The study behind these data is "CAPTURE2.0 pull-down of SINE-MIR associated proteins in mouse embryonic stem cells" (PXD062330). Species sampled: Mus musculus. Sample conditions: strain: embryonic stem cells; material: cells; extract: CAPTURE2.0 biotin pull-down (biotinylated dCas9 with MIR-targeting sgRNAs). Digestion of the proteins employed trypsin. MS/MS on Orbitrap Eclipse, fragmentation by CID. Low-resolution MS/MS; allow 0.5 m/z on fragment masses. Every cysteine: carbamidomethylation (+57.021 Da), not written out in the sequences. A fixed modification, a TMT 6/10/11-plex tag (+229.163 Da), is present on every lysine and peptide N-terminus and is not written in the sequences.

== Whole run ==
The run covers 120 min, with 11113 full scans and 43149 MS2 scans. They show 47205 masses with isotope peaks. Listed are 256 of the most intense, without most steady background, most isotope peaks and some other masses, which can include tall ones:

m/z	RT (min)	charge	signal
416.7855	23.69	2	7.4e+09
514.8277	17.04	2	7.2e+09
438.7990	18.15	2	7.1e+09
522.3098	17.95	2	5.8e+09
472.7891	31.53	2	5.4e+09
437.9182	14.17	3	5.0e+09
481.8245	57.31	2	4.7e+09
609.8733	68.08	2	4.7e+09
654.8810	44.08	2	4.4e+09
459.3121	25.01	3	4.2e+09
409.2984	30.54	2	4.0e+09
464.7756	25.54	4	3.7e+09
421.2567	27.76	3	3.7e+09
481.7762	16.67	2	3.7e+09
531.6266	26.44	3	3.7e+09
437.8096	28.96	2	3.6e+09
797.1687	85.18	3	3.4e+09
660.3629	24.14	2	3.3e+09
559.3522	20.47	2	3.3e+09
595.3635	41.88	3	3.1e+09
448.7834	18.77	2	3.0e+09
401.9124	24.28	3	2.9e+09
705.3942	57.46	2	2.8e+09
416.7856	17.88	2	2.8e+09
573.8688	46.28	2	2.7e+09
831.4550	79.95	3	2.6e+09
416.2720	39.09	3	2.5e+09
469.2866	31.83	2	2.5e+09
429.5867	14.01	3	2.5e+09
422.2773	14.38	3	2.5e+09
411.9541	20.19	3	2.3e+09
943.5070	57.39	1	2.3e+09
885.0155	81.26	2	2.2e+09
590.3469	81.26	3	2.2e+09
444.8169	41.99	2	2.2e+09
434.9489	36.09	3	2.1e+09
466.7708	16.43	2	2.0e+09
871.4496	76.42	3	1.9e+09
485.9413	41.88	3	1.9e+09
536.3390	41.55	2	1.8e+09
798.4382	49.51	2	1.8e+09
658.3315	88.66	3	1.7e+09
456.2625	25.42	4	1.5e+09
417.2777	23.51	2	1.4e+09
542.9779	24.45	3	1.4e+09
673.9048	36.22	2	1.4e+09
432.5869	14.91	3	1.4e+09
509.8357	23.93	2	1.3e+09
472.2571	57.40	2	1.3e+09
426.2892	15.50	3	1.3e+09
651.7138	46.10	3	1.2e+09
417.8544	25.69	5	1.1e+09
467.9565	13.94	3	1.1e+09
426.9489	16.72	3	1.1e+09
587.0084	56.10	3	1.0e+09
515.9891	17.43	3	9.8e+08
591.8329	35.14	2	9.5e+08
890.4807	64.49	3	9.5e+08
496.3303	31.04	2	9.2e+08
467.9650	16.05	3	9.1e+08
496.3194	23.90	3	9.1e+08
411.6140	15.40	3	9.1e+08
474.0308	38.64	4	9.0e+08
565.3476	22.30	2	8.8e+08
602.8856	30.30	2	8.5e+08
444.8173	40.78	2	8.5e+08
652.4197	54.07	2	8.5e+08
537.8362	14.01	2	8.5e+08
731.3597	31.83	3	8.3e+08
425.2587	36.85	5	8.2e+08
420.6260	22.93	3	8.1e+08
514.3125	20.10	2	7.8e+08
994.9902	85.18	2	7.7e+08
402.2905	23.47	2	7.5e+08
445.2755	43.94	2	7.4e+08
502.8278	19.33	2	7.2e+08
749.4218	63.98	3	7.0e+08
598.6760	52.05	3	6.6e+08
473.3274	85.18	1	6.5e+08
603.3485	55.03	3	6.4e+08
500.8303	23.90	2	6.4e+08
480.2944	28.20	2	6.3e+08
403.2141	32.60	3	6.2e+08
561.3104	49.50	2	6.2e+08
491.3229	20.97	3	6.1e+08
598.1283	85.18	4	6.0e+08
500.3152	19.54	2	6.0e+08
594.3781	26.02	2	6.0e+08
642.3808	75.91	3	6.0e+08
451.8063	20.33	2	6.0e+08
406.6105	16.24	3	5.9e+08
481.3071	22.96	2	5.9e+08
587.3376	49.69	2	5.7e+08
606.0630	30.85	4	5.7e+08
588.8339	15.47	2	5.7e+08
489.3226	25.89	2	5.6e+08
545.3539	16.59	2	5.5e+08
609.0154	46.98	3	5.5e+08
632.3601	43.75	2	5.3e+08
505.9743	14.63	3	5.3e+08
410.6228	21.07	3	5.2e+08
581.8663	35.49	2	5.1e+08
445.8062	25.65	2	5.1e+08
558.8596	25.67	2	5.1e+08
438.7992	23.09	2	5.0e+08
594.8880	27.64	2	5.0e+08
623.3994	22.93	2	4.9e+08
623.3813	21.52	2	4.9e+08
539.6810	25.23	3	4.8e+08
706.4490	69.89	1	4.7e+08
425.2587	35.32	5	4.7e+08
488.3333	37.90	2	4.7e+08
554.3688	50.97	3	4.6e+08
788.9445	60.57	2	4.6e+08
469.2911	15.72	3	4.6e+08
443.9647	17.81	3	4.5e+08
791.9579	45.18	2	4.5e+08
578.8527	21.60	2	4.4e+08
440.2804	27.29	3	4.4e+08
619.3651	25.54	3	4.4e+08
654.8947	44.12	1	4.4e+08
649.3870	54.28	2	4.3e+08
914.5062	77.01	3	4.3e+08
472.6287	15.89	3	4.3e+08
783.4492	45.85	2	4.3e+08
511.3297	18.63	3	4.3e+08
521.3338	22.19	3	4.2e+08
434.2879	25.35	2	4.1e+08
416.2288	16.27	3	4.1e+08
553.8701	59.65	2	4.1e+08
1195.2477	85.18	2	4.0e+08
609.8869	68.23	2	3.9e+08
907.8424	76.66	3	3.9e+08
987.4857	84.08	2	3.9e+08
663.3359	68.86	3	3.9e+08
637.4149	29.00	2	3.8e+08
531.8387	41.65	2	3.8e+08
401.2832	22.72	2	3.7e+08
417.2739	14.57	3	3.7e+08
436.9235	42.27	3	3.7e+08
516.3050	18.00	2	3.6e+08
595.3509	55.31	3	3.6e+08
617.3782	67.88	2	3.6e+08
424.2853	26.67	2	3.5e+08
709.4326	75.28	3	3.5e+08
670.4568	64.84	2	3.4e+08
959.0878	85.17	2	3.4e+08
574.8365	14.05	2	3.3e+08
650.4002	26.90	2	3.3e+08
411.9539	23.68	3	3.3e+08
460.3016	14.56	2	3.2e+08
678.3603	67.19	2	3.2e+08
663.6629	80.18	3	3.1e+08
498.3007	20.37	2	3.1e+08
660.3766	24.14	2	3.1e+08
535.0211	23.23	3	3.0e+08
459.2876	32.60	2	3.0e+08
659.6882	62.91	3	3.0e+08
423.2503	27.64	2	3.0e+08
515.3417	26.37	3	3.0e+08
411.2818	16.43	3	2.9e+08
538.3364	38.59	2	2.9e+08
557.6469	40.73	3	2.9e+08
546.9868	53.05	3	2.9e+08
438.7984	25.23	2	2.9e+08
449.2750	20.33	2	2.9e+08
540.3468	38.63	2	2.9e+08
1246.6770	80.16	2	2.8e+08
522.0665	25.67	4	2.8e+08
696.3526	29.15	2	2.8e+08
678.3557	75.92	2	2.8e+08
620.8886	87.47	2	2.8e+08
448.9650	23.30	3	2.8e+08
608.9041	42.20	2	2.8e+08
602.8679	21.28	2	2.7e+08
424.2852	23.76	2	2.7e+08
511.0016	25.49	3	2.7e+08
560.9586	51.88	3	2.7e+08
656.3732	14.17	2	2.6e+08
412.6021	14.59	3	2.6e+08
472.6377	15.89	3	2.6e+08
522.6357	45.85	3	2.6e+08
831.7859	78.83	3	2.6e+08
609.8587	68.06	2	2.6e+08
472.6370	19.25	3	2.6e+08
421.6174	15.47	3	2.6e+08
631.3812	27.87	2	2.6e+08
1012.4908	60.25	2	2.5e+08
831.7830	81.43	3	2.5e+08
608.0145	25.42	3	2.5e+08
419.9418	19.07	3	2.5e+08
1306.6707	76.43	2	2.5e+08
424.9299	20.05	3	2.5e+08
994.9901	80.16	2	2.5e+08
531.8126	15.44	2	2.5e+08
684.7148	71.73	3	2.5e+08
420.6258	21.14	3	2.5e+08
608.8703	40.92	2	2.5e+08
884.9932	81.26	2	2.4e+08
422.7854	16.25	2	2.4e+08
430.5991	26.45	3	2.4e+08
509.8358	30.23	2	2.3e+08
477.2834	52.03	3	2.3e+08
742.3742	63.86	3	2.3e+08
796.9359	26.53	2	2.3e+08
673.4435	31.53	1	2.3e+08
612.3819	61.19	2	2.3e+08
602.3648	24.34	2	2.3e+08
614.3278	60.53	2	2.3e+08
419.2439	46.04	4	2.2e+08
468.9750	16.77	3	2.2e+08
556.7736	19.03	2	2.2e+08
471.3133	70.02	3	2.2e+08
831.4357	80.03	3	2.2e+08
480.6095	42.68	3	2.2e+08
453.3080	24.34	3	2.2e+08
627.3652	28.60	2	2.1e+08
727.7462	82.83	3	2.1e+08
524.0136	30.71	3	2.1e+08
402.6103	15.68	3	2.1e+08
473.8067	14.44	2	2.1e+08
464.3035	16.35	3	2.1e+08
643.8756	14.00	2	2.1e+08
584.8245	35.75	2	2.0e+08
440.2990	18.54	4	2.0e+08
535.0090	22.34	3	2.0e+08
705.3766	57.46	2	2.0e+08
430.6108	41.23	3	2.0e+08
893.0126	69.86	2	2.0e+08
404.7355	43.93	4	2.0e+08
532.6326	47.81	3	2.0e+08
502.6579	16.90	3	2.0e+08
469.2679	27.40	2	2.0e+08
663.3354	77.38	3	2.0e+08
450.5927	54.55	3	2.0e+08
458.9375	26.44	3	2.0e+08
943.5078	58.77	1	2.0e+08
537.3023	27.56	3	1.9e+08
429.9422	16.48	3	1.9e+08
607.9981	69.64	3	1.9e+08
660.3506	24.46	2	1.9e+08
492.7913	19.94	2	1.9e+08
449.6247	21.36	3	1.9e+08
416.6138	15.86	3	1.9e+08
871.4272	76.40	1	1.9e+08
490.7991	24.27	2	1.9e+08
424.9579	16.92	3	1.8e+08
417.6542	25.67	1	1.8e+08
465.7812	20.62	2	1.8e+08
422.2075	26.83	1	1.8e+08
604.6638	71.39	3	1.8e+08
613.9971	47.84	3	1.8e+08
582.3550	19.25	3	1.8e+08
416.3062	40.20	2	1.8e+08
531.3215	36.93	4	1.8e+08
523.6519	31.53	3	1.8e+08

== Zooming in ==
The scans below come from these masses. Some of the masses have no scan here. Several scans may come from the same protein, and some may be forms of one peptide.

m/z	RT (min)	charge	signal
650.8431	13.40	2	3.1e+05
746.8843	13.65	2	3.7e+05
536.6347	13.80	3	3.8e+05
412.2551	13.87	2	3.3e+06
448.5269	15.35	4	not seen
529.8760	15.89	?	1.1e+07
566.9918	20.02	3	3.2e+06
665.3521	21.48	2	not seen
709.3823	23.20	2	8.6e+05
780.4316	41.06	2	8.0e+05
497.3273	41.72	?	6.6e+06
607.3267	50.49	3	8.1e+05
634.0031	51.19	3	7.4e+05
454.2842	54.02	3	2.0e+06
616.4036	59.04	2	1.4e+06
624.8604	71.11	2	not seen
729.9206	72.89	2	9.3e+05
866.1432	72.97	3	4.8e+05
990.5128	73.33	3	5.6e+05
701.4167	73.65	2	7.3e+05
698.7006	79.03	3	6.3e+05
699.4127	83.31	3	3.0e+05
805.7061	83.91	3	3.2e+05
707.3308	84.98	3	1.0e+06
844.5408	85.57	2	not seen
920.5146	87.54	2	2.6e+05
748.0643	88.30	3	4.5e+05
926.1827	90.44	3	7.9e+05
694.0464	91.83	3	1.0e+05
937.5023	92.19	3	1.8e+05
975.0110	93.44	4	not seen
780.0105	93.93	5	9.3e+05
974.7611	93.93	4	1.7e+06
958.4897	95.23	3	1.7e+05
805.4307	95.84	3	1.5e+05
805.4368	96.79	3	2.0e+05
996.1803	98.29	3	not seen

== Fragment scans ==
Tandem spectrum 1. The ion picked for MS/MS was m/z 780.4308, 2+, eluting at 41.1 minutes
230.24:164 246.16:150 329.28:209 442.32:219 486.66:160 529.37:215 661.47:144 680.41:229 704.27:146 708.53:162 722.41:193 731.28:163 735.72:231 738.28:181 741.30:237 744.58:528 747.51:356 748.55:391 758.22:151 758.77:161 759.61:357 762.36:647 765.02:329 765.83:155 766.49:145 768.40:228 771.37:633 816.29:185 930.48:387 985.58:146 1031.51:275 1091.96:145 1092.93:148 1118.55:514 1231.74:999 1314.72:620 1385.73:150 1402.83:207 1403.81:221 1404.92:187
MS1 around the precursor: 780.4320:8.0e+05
Interpretation: VLSTGGPGSSLEAR
Certainty: very strong, 99%
Matched peaks: 246.16 (y2), 329.28 (b1), 442.32 (b2), 529.37 (b3), 744.58 (b6), 771.37 (p-H2O^2), 816.29 (y8), 930.48 (y10), 985.58 (b9), 1031.51 (y11), 1118.55 (y12), 1231.74 (y13), 1314.72 (b12), 1385.73 (b13)

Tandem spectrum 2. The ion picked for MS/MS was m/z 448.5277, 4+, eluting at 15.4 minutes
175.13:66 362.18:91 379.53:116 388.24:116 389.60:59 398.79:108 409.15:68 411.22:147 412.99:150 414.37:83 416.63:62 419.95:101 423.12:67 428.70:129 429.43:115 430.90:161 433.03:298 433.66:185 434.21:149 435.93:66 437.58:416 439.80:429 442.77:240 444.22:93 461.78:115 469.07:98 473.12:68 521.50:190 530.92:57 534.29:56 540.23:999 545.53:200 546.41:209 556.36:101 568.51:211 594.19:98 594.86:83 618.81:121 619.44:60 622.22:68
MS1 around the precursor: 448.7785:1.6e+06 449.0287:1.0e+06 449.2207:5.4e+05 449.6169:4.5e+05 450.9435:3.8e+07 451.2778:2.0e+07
Interpretation: unassigned

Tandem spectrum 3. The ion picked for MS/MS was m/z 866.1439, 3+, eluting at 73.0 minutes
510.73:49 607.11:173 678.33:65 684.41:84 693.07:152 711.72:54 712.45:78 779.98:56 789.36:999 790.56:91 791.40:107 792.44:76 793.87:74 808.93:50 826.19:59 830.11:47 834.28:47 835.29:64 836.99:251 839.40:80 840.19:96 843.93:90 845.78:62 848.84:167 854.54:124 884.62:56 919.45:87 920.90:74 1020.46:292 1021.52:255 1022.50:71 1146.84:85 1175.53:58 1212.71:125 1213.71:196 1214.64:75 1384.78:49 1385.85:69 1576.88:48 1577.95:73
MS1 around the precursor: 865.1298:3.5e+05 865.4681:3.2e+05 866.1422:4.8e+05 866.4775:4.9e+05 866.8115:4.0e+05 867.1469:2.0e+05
Interpretation: TDTMIQTPGPLPTPQLTSTVLR
Certainty: strong, 90%
Matched peaks: 510.73 (b7^2), 607.11 (y11^2), 678.33 (b4), 693.07 (b11^2), 779.98 (y15-H2O^2), 789.36 (y7 or y15^2), 791.40 (b5), 839.40 (y16^2), 919.45 (b6), 1020.46 (b7), 1212.71 (y11), 1384.78 (b11), 1576.88 (y15)

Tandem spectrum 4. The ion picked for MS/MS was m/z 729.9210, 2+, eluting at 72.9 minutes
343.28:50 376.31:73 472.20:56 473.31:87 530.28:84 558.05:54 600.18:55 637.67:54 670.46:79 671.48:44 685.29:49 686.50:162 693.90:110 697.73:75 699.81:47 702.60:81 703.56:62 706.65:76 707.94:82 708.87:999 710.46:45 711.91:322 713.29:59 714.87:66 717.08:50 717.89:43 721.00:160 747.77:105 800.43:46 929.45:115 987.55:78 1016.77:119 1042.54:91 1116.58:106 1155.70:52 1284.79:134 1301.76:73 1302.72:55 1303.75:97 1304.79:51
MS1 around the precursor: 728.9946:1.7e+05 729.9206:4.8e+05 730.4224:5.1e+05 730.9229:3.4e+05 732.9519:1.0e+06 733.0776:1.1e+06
Interpretation: LEQLSEIIER
Certainty: very strong, 99%
Matched peaks: 343.28 (b1), 472.20 (b2), 530.28 (y4), 600.18 (b3), 713.29 (b4), 721.00 (p-H2O^2), 800.43 (b5), 929.45 (b6), 987.55 (y8), 1042.54 (b7), 1116.58 (y9), 1155.70 (b8), 1284.79 (b9)

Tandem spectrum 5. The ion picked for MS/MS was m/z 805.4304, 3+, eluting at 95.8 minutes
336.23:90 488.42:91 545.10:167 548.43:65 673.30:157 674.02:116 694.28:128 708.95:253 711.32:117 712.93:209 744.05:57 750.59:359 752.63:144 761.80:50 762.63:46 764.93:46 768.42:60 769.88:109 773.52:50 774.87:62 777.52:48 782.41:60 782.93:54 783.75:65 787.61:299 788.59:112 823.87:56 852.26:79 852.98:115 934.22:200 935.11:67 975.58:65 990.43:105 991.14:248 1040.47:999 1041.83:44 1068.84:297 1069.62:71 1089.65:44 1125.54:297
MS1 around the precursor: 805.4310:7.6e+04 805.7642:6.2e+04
Interpretation: FQSAAIGALQEASEAYLVGLF
Certainty: strong, 90%
Matched peaks: 336.23 (y3), 488.42 (b8^2 or b2-NH3), 545.10 (b9^2), 548.43 (y5), 673.30 (b11^2), 708.95 (b12^2), 711.32 (y6), 752.63 (b13^2), 782.41 (y7), 934.22 (b16^2), 975.58 (b8), 990.43 (b17^2), 1040.47 (b18^2), 1068.84 (b19^2), 1125.54 (b20^2)

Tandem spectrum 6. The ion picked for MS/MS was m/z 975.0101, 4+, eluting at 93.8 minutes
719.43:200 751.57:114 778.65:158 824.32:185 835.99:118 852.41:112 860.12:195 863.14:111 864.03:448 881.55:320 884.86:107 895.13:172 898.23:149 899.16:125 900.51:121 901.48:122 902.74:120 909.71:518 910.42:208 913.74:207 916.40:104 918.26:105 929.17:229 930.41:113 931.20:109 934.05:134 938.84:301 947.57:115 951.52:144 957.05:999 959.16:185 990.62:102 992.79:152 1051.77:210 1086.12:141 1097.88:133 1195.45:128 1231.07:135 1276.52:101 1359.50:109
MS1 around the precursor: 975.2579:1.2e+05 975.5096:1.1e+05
Interpretation: FQSAAIGALQEASEAYLVGLFEDTNLCAIHAK as its M+1 isotope
Certainty: weak, 55%
Matched peaks: 909.71 (y14^2), 910.42 (y6-H2O), 934.05 (b16^2), 959.16 (y15^2), 990.62 (b17^2), 1276.52 (y21^2)

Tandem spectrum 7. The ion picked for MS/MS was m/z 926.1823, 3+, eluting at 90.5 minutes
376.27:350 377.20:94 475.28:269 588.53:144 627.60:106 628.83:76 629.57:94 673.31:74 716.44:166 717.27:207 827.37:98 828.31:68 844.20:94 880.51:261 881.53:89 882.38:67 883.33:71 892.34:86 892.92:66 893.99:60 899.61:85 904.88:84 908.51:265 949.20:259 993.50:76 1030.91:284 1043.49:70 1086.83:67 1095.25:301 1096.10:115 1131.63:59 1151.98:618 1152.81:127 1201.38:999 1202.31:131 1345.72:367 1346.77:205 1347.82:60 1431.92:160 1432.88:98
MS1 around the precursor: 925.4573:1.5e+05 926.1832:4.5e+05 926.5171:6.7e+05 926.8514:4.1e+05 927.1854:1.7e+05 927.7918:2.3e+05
Interpretation: QLGVAESESSGAPIDLLYELVK
Certainty: strong, 90%
Matched peaks: 376.27 (y1), 377.20 (y1+i), 475.28 (y2), 588.53 (y3), 627.60 (b4), 673.31 (b12^2), 716.44 (y10^2), 717.27 (y4), 880.51 (y5), 881.53 (y5+i), 883.33 (b16-H2O^2), 892.34 (b16^2), 949.20 (b17^2), 993.50 (y6), 1030.91 (b18^2 or y17-H2O^2), 1043.49 (b8), 1095.25 (b19^2), 1151.98 (b20^2), 1201.38 (b21^2), 1345.72 (b12), 1346.77 (b12+i), 1431.92 (y10), 1432.88 (y10+i)

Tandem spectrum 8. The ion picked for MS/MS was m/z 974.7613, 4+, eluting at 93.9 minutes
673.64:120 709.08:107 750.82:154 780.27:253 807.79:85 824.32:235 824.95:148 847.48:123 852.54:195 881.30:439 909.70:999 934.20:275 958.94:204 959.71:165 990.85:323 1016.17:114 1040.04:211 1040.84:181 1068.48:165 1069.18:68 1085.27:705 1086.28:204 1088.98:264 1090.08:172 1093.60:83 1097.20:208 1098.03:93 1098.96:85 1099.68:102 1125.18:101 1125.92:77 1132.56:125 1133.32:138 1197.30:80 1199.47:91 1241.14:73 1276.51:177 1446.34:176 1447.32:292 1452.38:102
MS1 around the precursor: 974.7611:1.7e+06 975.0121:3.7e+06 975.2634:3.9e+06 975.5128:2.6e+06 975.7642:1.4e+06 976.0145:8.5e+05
Relative to scan 5, this peptide measures about 1481.75 Da heavier. Recurring here: that scan's b16^2, b17^2, b18^2, b19^2 and b20^2.
Interpretation: FQSAAIGALQEASEAYLVGLFEDTNLCAIHAK
Certainty: strong, 90%
Matched peaks: 847.48 (b6), 881.30 (y13^2), 909.70 (y14^2), 934.20 (b16^2), 990.85 (b17^2), 1040.04 (b18^2), 1068.48 (b19^2), 1097.20 (y17^2), 1125.18 (b20^2), 1132.56 (y18^2), 1197.30 (y19^2), 1276.51 (y21^2), 1452.38 (y24-H2O^2)

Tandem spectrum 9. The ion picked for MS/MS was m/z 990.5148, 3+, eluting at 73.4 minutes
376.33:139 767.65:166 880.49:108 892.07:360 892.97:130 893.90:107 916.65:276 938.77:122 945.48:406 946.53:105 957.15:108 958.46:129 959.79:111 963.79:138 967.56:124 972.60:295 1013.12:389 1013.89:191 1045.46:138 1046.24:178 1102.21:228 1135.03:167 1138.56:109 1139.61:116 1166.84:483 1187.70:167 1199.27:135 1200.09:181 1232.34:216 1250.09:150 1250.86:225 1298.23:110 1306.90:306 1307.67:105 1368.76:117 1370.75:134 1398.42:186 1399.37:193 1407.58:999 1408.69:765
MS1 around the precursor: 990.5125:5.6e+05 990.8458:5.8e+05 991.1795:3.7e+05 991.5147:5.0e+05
Interpretation: QITEEDLEGKTEEEIEMMK
Certainty: very strong, 99%
Matched peaks: 376.33 (y1), 767.65 (y4), 880.49 (y5), 892.07 (y11^2), 916.65 (b12^2), 945.48 (b6), 946.53 (b6+i), 1013.12 (y13^2), 1045.46 (b14^2), 1102.21 (b15^2), 1135.03 (y15^2), 1138.56 (y7), 1166.84 (b16^2), 1187.70 (b8), 1200.09 (y16^2), 1232.34 (b17^2), 1250.09 (y17^2), 1306.90 (y18^2), 1368.76 (y9)

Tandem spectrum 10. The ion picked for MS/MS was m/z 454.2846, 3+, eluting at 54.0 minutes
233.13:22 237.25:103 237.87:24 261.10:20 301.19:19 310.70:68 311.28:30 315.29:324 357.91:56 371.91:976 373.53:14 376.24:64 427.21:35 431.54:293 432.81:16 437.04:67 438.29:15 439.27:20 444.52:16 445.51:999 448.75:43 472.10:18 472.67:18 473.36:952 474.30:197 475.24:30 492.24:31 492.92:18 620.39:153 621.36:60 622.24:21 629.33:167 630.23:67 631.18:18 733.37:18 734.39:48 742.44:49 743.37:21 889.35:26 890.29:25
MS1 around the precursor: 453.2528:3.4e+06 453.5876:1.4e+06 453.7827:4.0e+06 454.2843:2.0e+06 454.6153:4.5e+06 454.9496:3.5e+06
Interpretation: unknown

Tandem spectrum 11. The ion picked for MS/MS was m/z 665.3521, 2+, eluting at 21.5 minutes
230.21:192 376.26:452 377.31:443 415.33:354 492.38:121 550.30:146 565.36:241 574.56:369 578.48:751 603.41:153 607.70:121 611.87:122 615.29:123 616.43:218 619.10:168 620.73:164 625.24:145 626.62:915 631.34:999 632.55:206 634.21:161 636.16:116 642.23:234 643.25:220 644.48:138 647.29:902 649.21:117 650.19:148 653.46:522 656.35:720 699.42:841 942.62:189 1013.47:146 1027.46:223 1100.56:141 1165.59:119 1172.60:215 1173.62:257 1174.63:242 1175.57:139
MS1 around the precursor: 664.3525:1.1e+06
Interpretation: SAGGEPGLEAGR
Certainty: strong, 90%
Matched peaks: 603.41 (a5), 631.34 (b5), 656.35 (p-H2O^2), 699.42 (y7), 942.62 (y10), 1013.47 (y11), 1027.46 (b9)

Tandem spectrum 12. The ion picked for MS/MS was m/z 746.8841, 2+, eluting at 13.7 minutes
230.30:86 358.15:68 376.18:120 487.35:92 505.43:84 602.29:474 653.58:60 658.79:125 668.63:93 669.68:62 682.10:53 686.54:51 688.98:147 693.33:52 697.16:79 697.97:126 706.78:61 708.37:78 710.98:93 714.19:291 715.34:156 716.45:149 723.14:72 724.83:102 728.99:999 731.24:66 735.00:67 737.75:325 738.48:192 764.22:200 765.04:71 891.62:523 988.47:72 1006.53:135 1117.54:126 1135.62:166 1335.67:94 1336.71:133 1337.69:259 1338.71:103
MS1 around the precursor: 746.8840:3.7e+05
Interpretation: QEDSGQNEK
Certainty: very strong, 99%
Matched peaks: 376.18 (y1), 487.35 (b2 or y2-H2O), 505.43 (y2), 602.29 (b3), 737.75 (p-H2O^2), 891.62 (y6), 988.47 (b7), 1006.53 (y7), 1117.54 (b8), 1135.62 (y8)

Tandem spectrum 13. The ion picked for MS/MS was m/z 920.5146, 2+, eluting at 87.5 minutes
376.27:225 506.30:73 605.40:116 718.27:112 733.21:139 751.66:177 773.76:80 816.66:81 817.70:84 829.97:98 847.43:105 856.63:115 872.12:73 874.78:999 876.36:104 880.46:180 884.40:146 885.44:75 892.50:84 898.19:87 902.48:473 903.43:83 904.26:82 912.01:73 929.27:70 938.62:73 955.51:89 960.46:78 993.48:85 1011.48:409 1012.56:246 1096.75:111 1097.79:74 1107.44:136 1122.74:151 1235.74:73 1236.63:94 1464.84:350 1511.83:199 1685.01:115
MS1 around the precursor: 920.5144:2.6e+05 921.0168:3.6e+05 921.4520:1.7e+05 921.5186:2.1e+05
Interpretation: VFEQFLENLDK
Certainty: very strong, 99%
Matched peaks: 376.27 (y1), 605.40 (b3), 718.27 (y4), 733.21 (b4), 847.43 (y5), 880.46 (b5), 960.46 (y6), 993.48 (b6), 1107.44 (y7), 1122.74 (b7), 1235.74 (y8), 1236.63 (b8), 1464.84 (b10), 1511.83 (y10)

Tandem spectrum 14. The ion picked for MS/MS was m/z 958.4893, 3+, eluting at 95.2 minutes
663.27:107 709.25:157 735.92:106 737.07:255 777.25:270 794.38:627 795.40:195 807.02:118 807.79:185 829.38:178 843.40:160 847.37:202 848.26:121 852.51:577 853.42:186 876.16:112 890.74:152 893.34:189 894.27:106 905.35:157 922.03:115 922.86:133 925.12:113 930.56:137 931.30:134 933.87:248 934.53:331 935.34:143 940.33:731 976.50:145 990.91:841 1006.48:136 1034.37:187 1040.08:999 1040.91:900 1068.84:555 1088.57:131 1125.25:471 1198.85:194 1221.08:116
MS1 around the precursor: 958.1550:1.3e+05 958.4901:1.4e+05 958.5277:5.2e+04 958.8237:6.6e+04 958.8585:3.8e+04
Against scan 5, the neutral mass is about 459.18 Da heavier. The peaks in common include scan 5's b12^2, b17^2, b18^2, b19^2 and b20^2.
Interpretation: FQSAAIGALQEASEAYLVGLFEDTN
Certainty: weak, 60%
Matched peaks: 663.27 (b4), 709.25 (b12^2), 777.25 (y7-H2O), 847.37 (b6), 848.26 (b6+i), 852.51 (b15^2), 925.12 (b16-H2O^2), 990.91 (b17^2), 1040.08 (b18^2), 1068.84 (b19^2), 1088.57 (b9), 1125.25 (b20^2), 1198.85 (b21^2)

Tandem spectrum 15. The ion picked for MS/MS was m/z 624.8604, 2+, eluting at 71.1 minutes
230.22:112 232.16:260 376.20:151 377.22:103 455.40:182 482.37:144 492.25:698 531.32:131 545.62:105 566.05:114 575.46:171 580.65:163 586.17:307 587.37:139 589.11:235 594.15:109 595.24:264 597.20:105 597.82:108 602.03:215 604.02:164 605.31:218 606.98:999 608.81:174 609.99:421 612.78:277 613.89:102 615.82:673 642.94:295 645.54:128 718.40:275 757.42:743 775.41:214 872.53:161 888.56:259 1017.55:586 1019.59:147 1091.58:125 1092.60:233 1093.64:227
Interpretation: FDLIGLEGR
Certainty: very strong, 99%
Matched peaks: 232.16 (y2), 377.22 (b1), 492.25 (b2), 531.32 (y5), 605.31 (b3), 615.82 (p-H2O^2), 718.40 (b4), 757.42 (y7), 775.41 (b5), 872.53 (y8), 888.56 (b6), 1017.55 (b7)

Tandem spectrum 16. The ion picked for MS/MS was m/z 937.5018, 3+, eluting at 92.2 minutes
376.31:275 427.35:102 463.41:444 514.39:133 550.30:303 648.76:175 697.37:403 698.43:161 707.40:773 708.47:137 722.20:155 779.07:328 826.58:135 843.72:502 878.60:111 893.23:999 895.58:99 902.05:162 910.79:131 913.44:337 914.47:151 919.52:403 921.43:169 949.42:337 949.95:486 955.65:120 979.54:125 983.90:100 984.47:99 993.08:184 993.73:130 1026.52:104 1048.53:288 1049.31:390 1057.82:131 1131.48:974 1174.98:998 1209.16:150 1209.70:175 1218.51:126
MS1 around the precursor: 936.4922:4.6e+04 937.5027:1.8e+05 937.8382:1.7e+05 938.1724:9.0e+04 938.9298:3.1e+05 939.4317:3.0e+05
Interpretation: GQEYPPPNLAFLEVLSEFSSK
Certainty: strong, 90%
Matched peaks: 376.31 (y1), 463.41 (y2), 550.30 (y3), 648.76 (b10^2), 697.37 (y4), 698.43 (y4+i), 707.40 (b4), 708.47 (b4+i), 779.07 (b12^2), 826.58 (y5), 843.72 (b13^2), 893.23 (b14^2), 913.44 (y6), 914.47 (y6+i), 949.95 (b15^2), 955.65 (y15^2), 993.08 (b16^2), 1026.52 (y7), 1048.53 (b17-H2O^2), 1057.82 (b17^2), 1131.48 (b18^2), 1174.98 (b19^2), 1209.16 (b20-H2O^2), 1218.51 (b20^2)

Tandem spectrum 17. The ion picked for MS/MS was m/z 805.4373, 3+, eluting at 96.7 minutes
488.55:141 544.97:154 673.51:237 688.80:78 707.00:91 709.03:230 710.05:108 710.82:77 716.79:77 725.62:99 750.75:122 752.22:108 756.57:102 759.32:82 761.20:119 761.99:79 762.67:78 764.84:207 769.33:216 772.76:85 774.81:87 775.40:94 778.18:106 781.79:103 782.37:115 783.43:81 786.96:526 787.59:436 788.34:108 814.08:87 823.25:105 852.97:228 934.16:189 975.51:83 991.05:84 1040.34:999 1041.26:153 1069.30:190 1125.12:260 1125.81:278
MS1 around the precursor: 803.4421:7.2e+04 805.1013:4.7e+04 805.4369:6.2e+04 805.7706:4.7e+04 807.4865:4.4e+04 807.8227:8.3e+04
Same precursor as scan 5. The peaks in common include scan 5's b8, b11^2, b12^2, b16^2, b18^2, b20^2 and y7.
Interpretation: FQSAAIGALQEASEAYLVGLF
Certainty: weak, 60%
Matched peaks: 673.51 (b11^2), 709.03 (b12^2), 782.37 (y7), 934.16 (b16^2), 975.51 (b8), 1040.34 (b18^2), 1125.12 (b20^2)

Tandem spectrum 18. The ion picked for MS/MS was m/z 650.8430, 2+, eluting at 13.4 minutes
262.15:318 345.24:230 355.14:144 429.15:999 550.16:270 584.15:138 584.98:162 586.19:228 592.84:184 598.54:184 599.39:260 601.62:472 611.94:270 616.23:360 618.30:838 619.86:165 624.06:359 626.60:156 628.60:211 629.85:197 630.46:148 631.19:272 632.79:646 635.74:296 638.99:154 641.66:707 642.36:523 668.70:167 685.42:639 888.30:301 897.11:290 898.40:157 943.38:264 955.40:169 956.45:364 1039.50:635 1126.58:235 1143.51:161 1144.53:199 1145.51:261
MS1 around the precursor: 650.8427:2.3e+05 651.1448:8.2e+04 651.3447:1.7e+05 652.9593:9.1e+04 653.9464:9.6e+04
Interpretation: QNNVPQESR
Certainty: very strong, 98%
Matched peaks: 262.15 (y2), 586.19 (b3), 616.23 (y5), 641.66 (p-H2O^2), 685.42 (b4), 943.38 (y8), 1039.50 (b7), 1126.58 (b8)

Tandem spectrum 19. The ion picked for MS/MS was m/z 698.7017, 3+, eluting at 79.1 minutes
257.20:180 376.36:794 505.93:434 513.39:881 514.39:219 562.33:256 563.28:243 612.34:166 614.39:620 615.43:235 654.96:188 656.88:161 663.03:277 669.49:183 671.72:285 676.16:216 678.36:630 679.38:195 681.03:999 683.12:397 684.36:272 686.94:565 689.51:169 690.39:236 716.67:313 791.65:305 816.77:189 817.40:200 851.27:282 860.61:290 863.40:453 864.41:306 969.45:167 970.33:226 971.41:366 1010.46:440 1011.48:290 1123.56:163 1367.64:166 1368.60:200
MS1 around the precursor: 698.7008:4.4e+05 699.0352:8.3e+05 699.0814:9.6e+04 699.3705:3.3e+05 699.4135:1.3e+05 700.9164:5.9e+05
Interpretation: GEFDANFIEDLTHK
Certainty: very strong, 99%
Matched peaks: 257.20 (y2^2), 376.36 (y1), 505.93 (b7^2), 513.39 (y2), 514.39 (y2+i), 562.33 (b8^2), 614.39 (y3), 615.43 (y3+i), 678.36 (b4), 679.38 (b4+i), 791.65 (b12^2), 863.40 (b6), 864.41 (b6+i), 971.41 (y6), 1010.46 (b7), 1011.48 (b7+i), 1123.56 (b8), 1367.64 (b10)

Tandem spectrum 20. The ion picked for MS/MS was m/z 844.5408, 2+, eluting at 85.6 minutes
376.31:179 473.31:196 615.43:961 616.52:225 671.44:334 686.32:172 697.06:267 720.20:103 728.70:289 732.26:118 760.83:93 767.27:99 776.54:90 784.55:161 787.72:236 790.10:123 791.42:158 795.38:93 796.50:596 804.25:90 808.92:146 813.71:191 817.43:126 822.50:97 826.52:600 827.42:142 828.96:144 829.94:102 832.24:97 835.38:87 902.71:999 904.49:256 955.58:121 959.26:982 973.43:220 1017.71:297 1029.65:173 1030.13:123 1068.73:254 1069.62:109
Interpretation: FLTEALLPVVK
Certainty: strong, 90%
Matched peaks: 376.31 (y1), 671.44 (y4), 784.55 (y5), 791.42 (b5), 835.38 (p-H2O^2), 904.49 (b6), 1017.71 (b7)

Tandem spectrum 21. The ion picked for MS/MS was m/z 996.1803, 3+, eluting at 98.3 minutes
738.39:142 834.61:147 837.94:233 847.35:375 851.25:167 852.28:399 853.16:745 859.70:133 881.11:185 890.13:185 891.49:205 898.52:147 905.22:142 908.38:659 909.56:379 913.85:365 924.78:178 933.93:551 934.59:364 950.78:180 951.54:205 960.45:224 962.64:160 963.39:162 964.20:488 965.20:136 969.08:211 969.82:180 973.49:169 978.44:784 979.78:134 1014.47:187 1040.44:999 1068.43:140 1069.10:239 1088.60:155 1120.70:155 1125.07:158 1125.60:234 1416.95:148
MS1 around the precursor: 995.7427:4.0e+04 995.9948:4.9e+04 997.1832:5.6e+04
Relative to scan 5, this peptide measures about 572.25 Da heavier. The peaks in common include that scan's b16^2, b18^2, b19^2 and b20^2. Shifted by that mass: that scan's y3 to 908.38 (y8 here), y5 to 1120.70 (y10 here).
Interpretation: FQSAAIGALQEASEAYLVGLFEDTNL
Certainty: strong, 90%
Matched peaks: 738.39 (y6), 847.35 (b6), 851.25 (y7), 852.28 (b15^2), 891.49 (y8-NH3), 908.38 (y8), 909.56 (y8+i), 933.93 (b16^2), 1040.44 (b18^2), 1068.43 (b19^2), 1088.60 (b9), 1120.70 (y10), 1125.60 (b20^2), 1416.95 (b12)

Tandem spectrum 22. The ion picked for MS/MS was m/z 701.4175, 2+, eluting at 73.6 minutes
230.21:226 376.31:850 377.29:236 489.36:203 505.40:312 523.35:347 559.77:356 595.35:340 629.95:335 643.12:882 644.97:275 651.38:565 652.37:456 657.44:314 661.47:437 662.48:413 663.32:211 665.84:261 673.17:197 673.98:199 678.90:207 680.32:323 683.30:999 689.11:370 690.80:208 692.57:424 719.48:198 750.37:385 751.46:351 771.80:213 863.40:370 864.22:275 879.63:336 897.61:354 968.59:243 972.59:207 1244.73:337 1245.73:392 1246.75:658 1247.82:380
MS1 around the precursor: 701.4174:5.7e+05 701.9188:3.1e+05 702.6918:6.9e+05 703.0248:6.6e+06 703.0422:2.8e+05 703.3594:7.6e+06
Interpretation: GFAFVQFK
Certainty: very strong, 99%
Matched peaks: 376.31 (y1), 377.29 (y1+i), 505.40 (b3 or y2-H2O), 523.35 (y2), 651.38 (y3), 692.57 (p-H2O^2), 750.37 (y4), 879.63 (b6), 897.61 (y5), 968.59 (y6)

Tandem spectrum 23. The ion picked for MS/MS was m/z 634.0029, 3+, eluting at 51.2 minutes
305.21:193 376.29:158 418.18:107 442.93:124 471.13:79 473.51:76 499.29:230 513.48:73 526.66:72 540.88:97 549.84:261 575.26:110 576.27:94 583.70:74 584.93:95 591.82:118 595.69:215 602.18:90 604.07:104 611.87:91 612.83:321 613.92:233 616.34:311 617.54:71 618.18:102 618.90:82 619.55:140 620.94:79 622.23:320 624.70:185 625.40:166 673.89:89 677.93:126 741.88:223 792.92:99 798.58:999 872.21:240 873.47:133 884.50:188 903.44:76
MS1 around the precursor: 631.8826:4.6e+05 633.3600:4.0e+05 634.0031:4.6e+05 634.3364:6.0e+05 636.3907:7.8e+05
Interpretation: VAIDQQLTQQQLN[Deamidated]GN
Certainty: moderate, 70%
Alternatives: VAIDQQLTQQQLNGN[Deamidated] [very weak, 15%]
The site of the modification is ambiguous.
Matched peaks (first sequence): 305.21 (y3), 418.18 (y4), 499.29 (b7^2), 513.48 (b3), 540.88 (b8-H2O^2), 549.84 (b8^2), 677.93 (b10^2), 741.88 (b11^2), 798.58 (b12^2), 884.50 (b6 or b14^2), 903.44 (y8)

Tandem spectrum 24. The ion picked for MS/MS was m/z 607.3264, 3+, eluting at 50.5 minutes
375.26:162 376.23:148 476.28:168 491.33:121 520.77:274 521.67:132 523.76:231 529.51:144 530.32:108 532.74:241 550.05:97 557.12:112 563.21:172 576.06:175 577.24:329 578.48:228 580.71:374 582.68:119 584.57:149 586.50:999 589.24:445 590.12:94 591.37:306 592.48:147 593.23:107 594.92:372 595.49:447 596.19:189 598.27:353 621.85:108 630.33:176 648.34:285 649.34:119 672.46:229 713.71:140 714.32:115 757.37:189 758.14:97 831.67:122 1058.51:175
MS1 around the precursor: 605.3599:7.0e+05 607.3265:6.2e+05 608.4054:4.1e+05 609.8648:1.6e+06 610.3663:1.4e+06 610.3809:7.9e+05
Interpretation: LTADPDSEIATTSLR as its M+1 isotope
Certainty: strong, 90%
Matched peaks: 375.26 (y3), 476.28 (y4), 520.77 (b8-H2O^2), 577.24 (y5), 586.50 (b9^2), 595.49 (y11^2), 621.85 (b10^2), 630.33 (b4), 648.34 (y6), 649.34 (y6+i), 672.46 (b11^2), 757.37 (b13-H2O^2), 1058.51 (b8)

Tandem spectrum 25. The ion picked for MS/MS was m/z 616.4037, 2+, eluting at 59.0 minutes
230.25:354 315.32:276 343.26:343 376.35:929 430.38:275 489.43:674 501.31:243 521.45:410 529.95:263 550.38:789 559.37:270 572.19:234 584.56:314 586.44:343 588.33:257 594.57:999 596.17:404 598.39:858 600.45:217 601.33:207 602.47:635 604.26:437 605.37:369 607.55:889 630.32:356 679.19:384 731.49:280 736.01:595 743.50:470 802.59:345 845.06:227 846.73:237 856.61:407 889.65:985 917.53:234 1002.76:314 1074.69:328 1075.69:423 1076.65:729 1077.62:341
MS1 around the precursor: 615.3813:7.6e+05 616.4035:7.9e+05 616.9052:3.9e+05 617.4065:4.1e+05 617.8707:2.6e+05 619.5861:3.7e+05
Interpretation: LSAELLK
Certainty: very strong, 98%
Matched peaks: 315.32 (a1), 343.26 (b1), 376.35 (y1), 430.38 (b2), 489.43 (y2), 501.31 (b3), 584.56 (y3-H2O), 602.47 (y3), 607.55 (p-H2O^2), 630.32 (b4), 731.49 (y4), 743.50 (b5), 802.59 (y5), 856.61 (b6), 889.65 (y6)

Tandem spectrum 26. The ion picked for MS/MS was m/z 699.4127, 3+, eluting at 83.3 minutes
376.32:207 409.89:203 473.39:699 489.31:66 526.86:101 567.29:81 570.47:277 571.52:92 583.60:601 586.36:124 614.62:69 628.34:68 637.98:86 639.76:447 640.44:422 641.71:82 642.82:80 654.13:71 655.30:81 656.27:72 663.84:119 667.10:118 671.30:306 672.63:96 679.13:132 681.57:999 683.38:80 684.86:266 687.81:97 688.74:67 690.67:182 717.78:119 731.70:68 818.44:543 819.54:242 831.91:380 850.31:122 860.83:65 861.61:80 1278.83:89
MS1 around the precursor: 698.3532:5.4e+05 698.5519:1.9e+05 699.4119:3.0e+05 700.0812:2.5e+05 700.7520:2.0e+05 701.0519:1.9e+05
Interpretation: DLLPVAVDILPESEK
Certainty: strong, 90%
Matched peaks: 376.32 (y1), 409.89 (y5^2), 526.86 (b8^2), 583.60 (b9^2), 639.76 (b10^2), 818.44 (y5), 819.54 (y5+i), 860.83 (b14^2), 1278.83 (b10)

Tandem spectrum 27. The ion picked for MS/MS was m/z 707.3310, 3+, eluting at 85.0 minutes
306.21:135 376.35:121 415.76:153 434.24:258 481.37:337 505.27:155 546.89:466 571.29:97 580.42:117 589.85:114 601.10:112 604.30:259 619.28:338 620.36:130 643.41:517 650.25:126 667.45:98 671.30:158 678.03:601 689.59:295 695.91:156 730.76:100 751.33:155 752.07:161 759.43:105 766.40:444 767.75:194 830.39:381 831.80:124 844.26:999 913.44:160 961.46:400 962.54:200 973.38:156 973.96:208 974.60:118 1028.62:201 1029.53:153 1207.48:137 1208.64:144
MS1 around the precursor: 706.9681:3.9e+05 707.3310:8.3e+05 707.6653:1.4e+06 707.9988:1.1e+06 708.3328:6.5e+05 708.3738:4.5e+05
Interpretation: GITEEAMMDFFNAQMR
Certainty: very strong, 99%
Matched peaks: 306.21 (y2), 415.76 (b6^2), 434.24 (y3), 481.37 (b7^2), 505.27 (y4), 546.89 (b8^2), 571.29 (y9-H2O^2), 580.42 (y9^2), 604.30 (b9^2), 619.28 (y5), 620.36 (y5+i), 678.03 (b10^2), 751.33 (b11^2), 759.43 (b5), 766.40 (y6), 830.39 (b6), 844.26 (b13^2), 913.44 (y7), 961.46 (b7), 962.54 (b7+i), 973.38 (b15^2), 1028.62 (y8), 1029.53 (y8+i), 1207.48 (b9)

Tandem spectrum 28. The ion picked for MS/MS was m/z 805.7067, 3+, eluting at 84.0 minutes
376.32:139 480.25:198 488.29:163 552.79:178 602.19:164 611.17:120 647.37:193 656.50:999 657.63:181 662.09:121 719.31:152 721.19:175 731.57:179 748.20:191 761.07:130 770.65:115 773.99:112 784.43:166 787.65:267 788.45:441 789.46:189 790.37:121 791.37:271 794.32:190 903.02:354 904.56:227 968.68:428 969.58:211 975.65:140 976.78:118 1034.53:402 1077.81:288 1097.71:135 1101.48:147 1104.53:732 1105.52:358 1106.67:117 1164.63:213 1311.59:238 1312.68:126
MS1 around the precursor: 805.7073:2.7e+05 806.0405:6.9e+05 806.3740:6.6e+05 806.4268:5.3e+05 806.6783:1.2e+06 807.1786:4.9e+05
Interpretation: GLMEEDAEPIFEDVMMSSR
Certainty: strong, 90%
Matched peaks: 480.25 (y4), 552.79 (b8^2), 611.17 (y5), 647.37 (y11-H2O^2), 656.50 (y11^2), 721.19 (y12^2), 731.57 (b11^2), 903.02 (b14^2), 904.56 (b6), 968.68 (b15^2), 1077.81 (b17^2), 1101.48 (y9), 1104.53 (b8), 1105.52 (b8+i), 1311.59 (y11), 1312.68 (y11+i)

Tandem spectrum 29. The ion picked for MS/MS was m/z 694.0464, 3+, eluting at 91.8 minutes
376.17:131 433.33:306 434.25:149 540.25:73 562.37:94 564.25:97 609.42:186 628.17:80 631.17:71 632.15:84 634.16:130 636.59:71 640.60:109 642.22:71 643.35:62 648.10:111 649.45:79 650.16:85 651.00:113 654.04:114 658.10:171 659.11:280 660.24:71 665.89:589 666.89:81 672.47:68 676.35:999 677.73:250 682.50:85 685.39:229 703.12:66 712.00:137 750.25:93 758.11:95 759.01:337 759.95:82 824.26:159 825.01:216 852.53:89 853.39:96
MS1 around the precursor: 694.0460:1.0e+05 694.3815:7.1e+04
Interpretation: SLSFLFEYIGEMGK as its M+1 isotope
Certainty: weak, 55%
Matched peaks: 376.17 (y1), 433.33 (y2), 564.25 (y3), 676.35 (y4-NH3), 750.25 (y5), 852.53 (b13^2)

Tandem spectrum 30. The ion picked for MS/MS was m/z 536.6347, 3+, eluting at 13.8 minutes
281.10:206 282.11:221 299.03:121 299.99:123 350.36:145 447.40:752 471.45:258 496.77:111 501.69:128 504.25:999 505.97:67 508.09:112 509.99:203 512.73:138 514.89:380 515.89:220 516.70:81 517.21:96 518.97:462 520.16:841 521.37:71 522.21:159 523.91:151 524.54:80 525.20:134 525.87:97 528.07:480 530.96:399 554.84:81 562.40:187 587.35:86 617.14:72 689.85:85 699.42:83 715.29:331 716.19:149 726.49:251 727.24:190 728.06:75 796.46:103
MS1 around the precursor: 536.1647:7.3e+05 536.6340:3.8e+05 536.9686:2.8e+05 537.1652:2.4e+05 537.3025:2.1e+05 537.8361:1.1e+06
Interpretation: TQQQPPHGEK
Certainty: very strong, 98%
Matched peaks: 350.36 (y4^2), 447.40 (y6^2), 514.89 (b7-H2O^2), 523.91 (b7^2), 530.96 (p-H2O^3), 562.40 (y3), 587.35 (b3), 617.14 (b9^2), 699.42 (y4), 715.29 (b4), 716.19 (b4+i), 796.46 (y5)

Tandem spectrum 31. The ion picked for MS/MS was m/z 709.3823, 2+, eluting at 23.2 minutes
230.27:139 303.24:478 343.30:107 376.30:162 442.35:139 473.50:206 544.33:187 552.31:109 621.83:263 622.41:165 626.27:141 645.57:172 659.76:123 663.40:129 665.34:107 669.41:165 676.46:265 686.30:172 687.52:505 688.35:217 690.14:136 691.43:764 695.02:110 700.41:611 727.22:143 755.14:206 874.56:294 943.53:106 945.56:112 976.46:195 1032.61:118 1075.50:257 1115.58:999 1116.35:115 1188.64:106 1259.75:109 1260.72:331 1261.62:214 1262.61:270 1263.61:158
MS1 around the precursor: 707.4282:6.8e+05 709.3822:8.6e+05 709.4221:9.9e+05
Interpretation: LVGTTNQGDQR
Certainty: strong, 90%
Matched peaks: 303.24 (y2), 343.30 (b1), 442.35 (b2), 700.41 (p-H2O^2), 943.53 (b7), 976.46 (y9), 1075.50 (y10), 1115.58 (b9)

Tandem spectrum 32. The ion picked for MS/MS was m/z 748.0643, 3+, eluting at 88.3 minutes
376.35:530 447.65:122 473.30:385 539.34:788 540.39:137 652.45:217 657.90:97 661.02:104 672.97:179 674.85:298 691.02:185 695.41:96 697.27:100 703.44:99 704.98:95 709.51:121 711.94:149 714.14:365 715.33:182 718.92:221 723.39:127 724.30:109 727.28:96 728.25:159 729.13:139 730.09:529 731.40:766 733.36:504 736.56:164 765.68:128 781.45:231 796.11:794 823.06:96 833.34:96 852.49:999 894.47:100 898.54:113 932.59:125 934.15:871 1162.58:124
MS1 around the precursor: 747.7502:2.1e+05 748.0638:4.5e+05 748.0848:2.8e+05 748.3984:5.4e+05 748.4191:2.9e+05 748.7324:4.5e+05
Interpretation: SAMQSVVDDWIELYK
Certainty: very strong, 99%
Matched peaks: 376.35 (y1), 539.34 (y2), 540.39 (y2+i), 652.45 (y3), 674.85 (b10^2), 731.40 (b11^2), 781.45 (y4), 796.11 (b12^2), 833.34 (b6), 852.49 (b13^2), 894.47 (y5), 932.59 (b7), 934.15 (b14^2), 1162.58 (b9)

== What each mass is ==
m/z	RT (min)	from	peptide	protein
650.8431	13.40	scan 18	QNNVPQESR	Med23
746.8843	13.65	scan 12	QEDSGQNEK	Coil
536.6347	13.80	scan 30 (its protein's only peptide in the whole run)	TQQQPPHGEK	Vars1 (rests on one peptide)
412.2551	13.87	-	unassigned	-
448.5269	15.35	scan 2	unassigned	-
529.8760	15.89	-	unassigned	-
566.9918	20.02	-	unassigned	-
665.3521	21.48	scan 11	SAGGEPGLEAGR	Wiz
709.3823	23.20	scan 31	LVGTTNQGDQR	Srcap
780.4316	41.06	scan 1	VLSTGGPGSSLEAR	Wiz
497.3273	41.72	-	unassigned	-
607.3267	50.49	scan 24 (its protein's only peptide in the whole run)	LTADPDSEIATTSLR as its M+1 isotope	Pias1 (or a close relative) (rests on one peptide)
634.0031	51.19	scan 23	VAIDQQLTQQQLN[Deamidated]GN (site uncertain)	Phf6
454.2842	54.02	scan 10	unassigned	-
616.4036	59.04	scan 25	LSAELLK	Coil (or a close relative)
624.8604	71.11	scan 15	FDLIGLEGR	Srcap
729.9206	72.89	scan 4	LEQLSEIIER	Srcap
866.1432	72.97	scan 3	TDTMIQTPGPLPTPQLTSTVLR	Stag1
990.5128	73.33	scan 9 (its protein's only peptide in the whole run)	QITEEDLEGKTEEEIEMMK	Snrnp27 (rests on one peptide)
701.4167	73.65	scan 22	GFAFVQFK	Rbm28
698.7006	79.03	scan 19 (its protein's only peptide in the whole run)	GEFDANFIEDLTHK	Ccdc61 (rests on one peptide)
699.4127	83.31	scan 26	DLLPVAVDILPESEK	Srcap
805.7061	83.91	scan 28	GLMEEDAEPIFEDVMMSSR	Stag1
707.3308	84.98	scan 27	GITEEAMMDFFNAQMR	U2af2
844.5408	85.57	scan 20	FLTEALLPVVK	Med23
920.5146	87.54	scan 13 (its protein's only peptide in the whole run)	VFEQFLENLDK	Prim1 (rests on one peptide)
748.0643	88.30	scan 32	SAMQSVVDDWIELYK	Stag1
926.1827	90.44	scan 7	QLGVAESESSGAPIDLLYELVK	Wiz
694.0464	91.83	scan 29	SLSFLFEYIGEMGK as its M+1 isotope (uncertain)	Sf3b1, if the peptide is right
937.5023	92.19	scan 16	GQEYPPPNLAFLEVLSEFSSK	Stag1
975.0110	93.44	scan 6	FQSAAIGALQEASEAYLVGLFEDTNLCAIHAK as its M+1 isotope (uncertain)	H3-3a (or a close relative), if the peptide is right
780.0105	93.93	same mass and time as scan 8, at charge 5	FQSAAIGALQEASEAYLVGLFEDTNLCAIHAK	H3-3a (or a close relative)
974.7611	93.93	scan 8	FQSAAIGALQEASEAYLVGLFEDTNLCAIHAK	H3-3a (or a close relative)
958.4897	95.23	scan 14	FQSAAIGALQEASEAYLVGLFEDTN (uncertain)	H3-3a (or a close relative), if the peptide is right
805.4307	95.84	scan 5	FQSAAIGALQEASEAYLVGLF	H3-3a (or a close relative)
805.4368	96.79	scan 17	FQSAAIGALQEASEAYLVGLF (uncertain)	H3-3a (or a close relative), if the peptide is right
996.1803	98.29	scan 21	FQSAAIGALQEASEAYLVGLFEDTNL	H3-3a (or a close relative)

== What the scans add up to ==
- Scans 1, 7 and 11: 3 peptides of Protein Wiz (Wiz, O88286). These scans cover residues 928-949, 1146-1159 and 1527-1538 of its 1684 residues.
- Scans 3, 16, 28 and 32: 4 peptides of Cohesin subunit SA-1 (Stag1, Q9D3E6). These scans cover residues 96-110, 993-1013, 1102-1123 and 1188-1206 of its 1258 residues.
- Scans 4, 15, 26 and 31: 4 peptides of Snf2-related CREBBP activator protein (Srcap, A0A087WQ44). These scans cover residues 958-966, 1966-1975, 2631-2645 and 3237-3247 of its 3271 residues.
- Scans 5, 8 and 21: 3 peptides of Histone H3.3 (H3-3a, P84244). These scans cover residues 85-116 of its 136 residues. Each could also come from a close relative. Scans 6, 14 and 17 may belong here too.
- Scans 12 and 25: 2 peptides of Coilin (Coil, Q5SU73). These scans cover residues 136-144 and 272-278 of its 570 residues. 1 of the peptides could also come from a close relative.
- Scans 18 and 20: 2 peptides of Mediator of RNA polymerase II transcription subunit 23 (Med23, Q80YQ2). These scans cover residues 745-753 and 1230-1240 of its 1367 residues.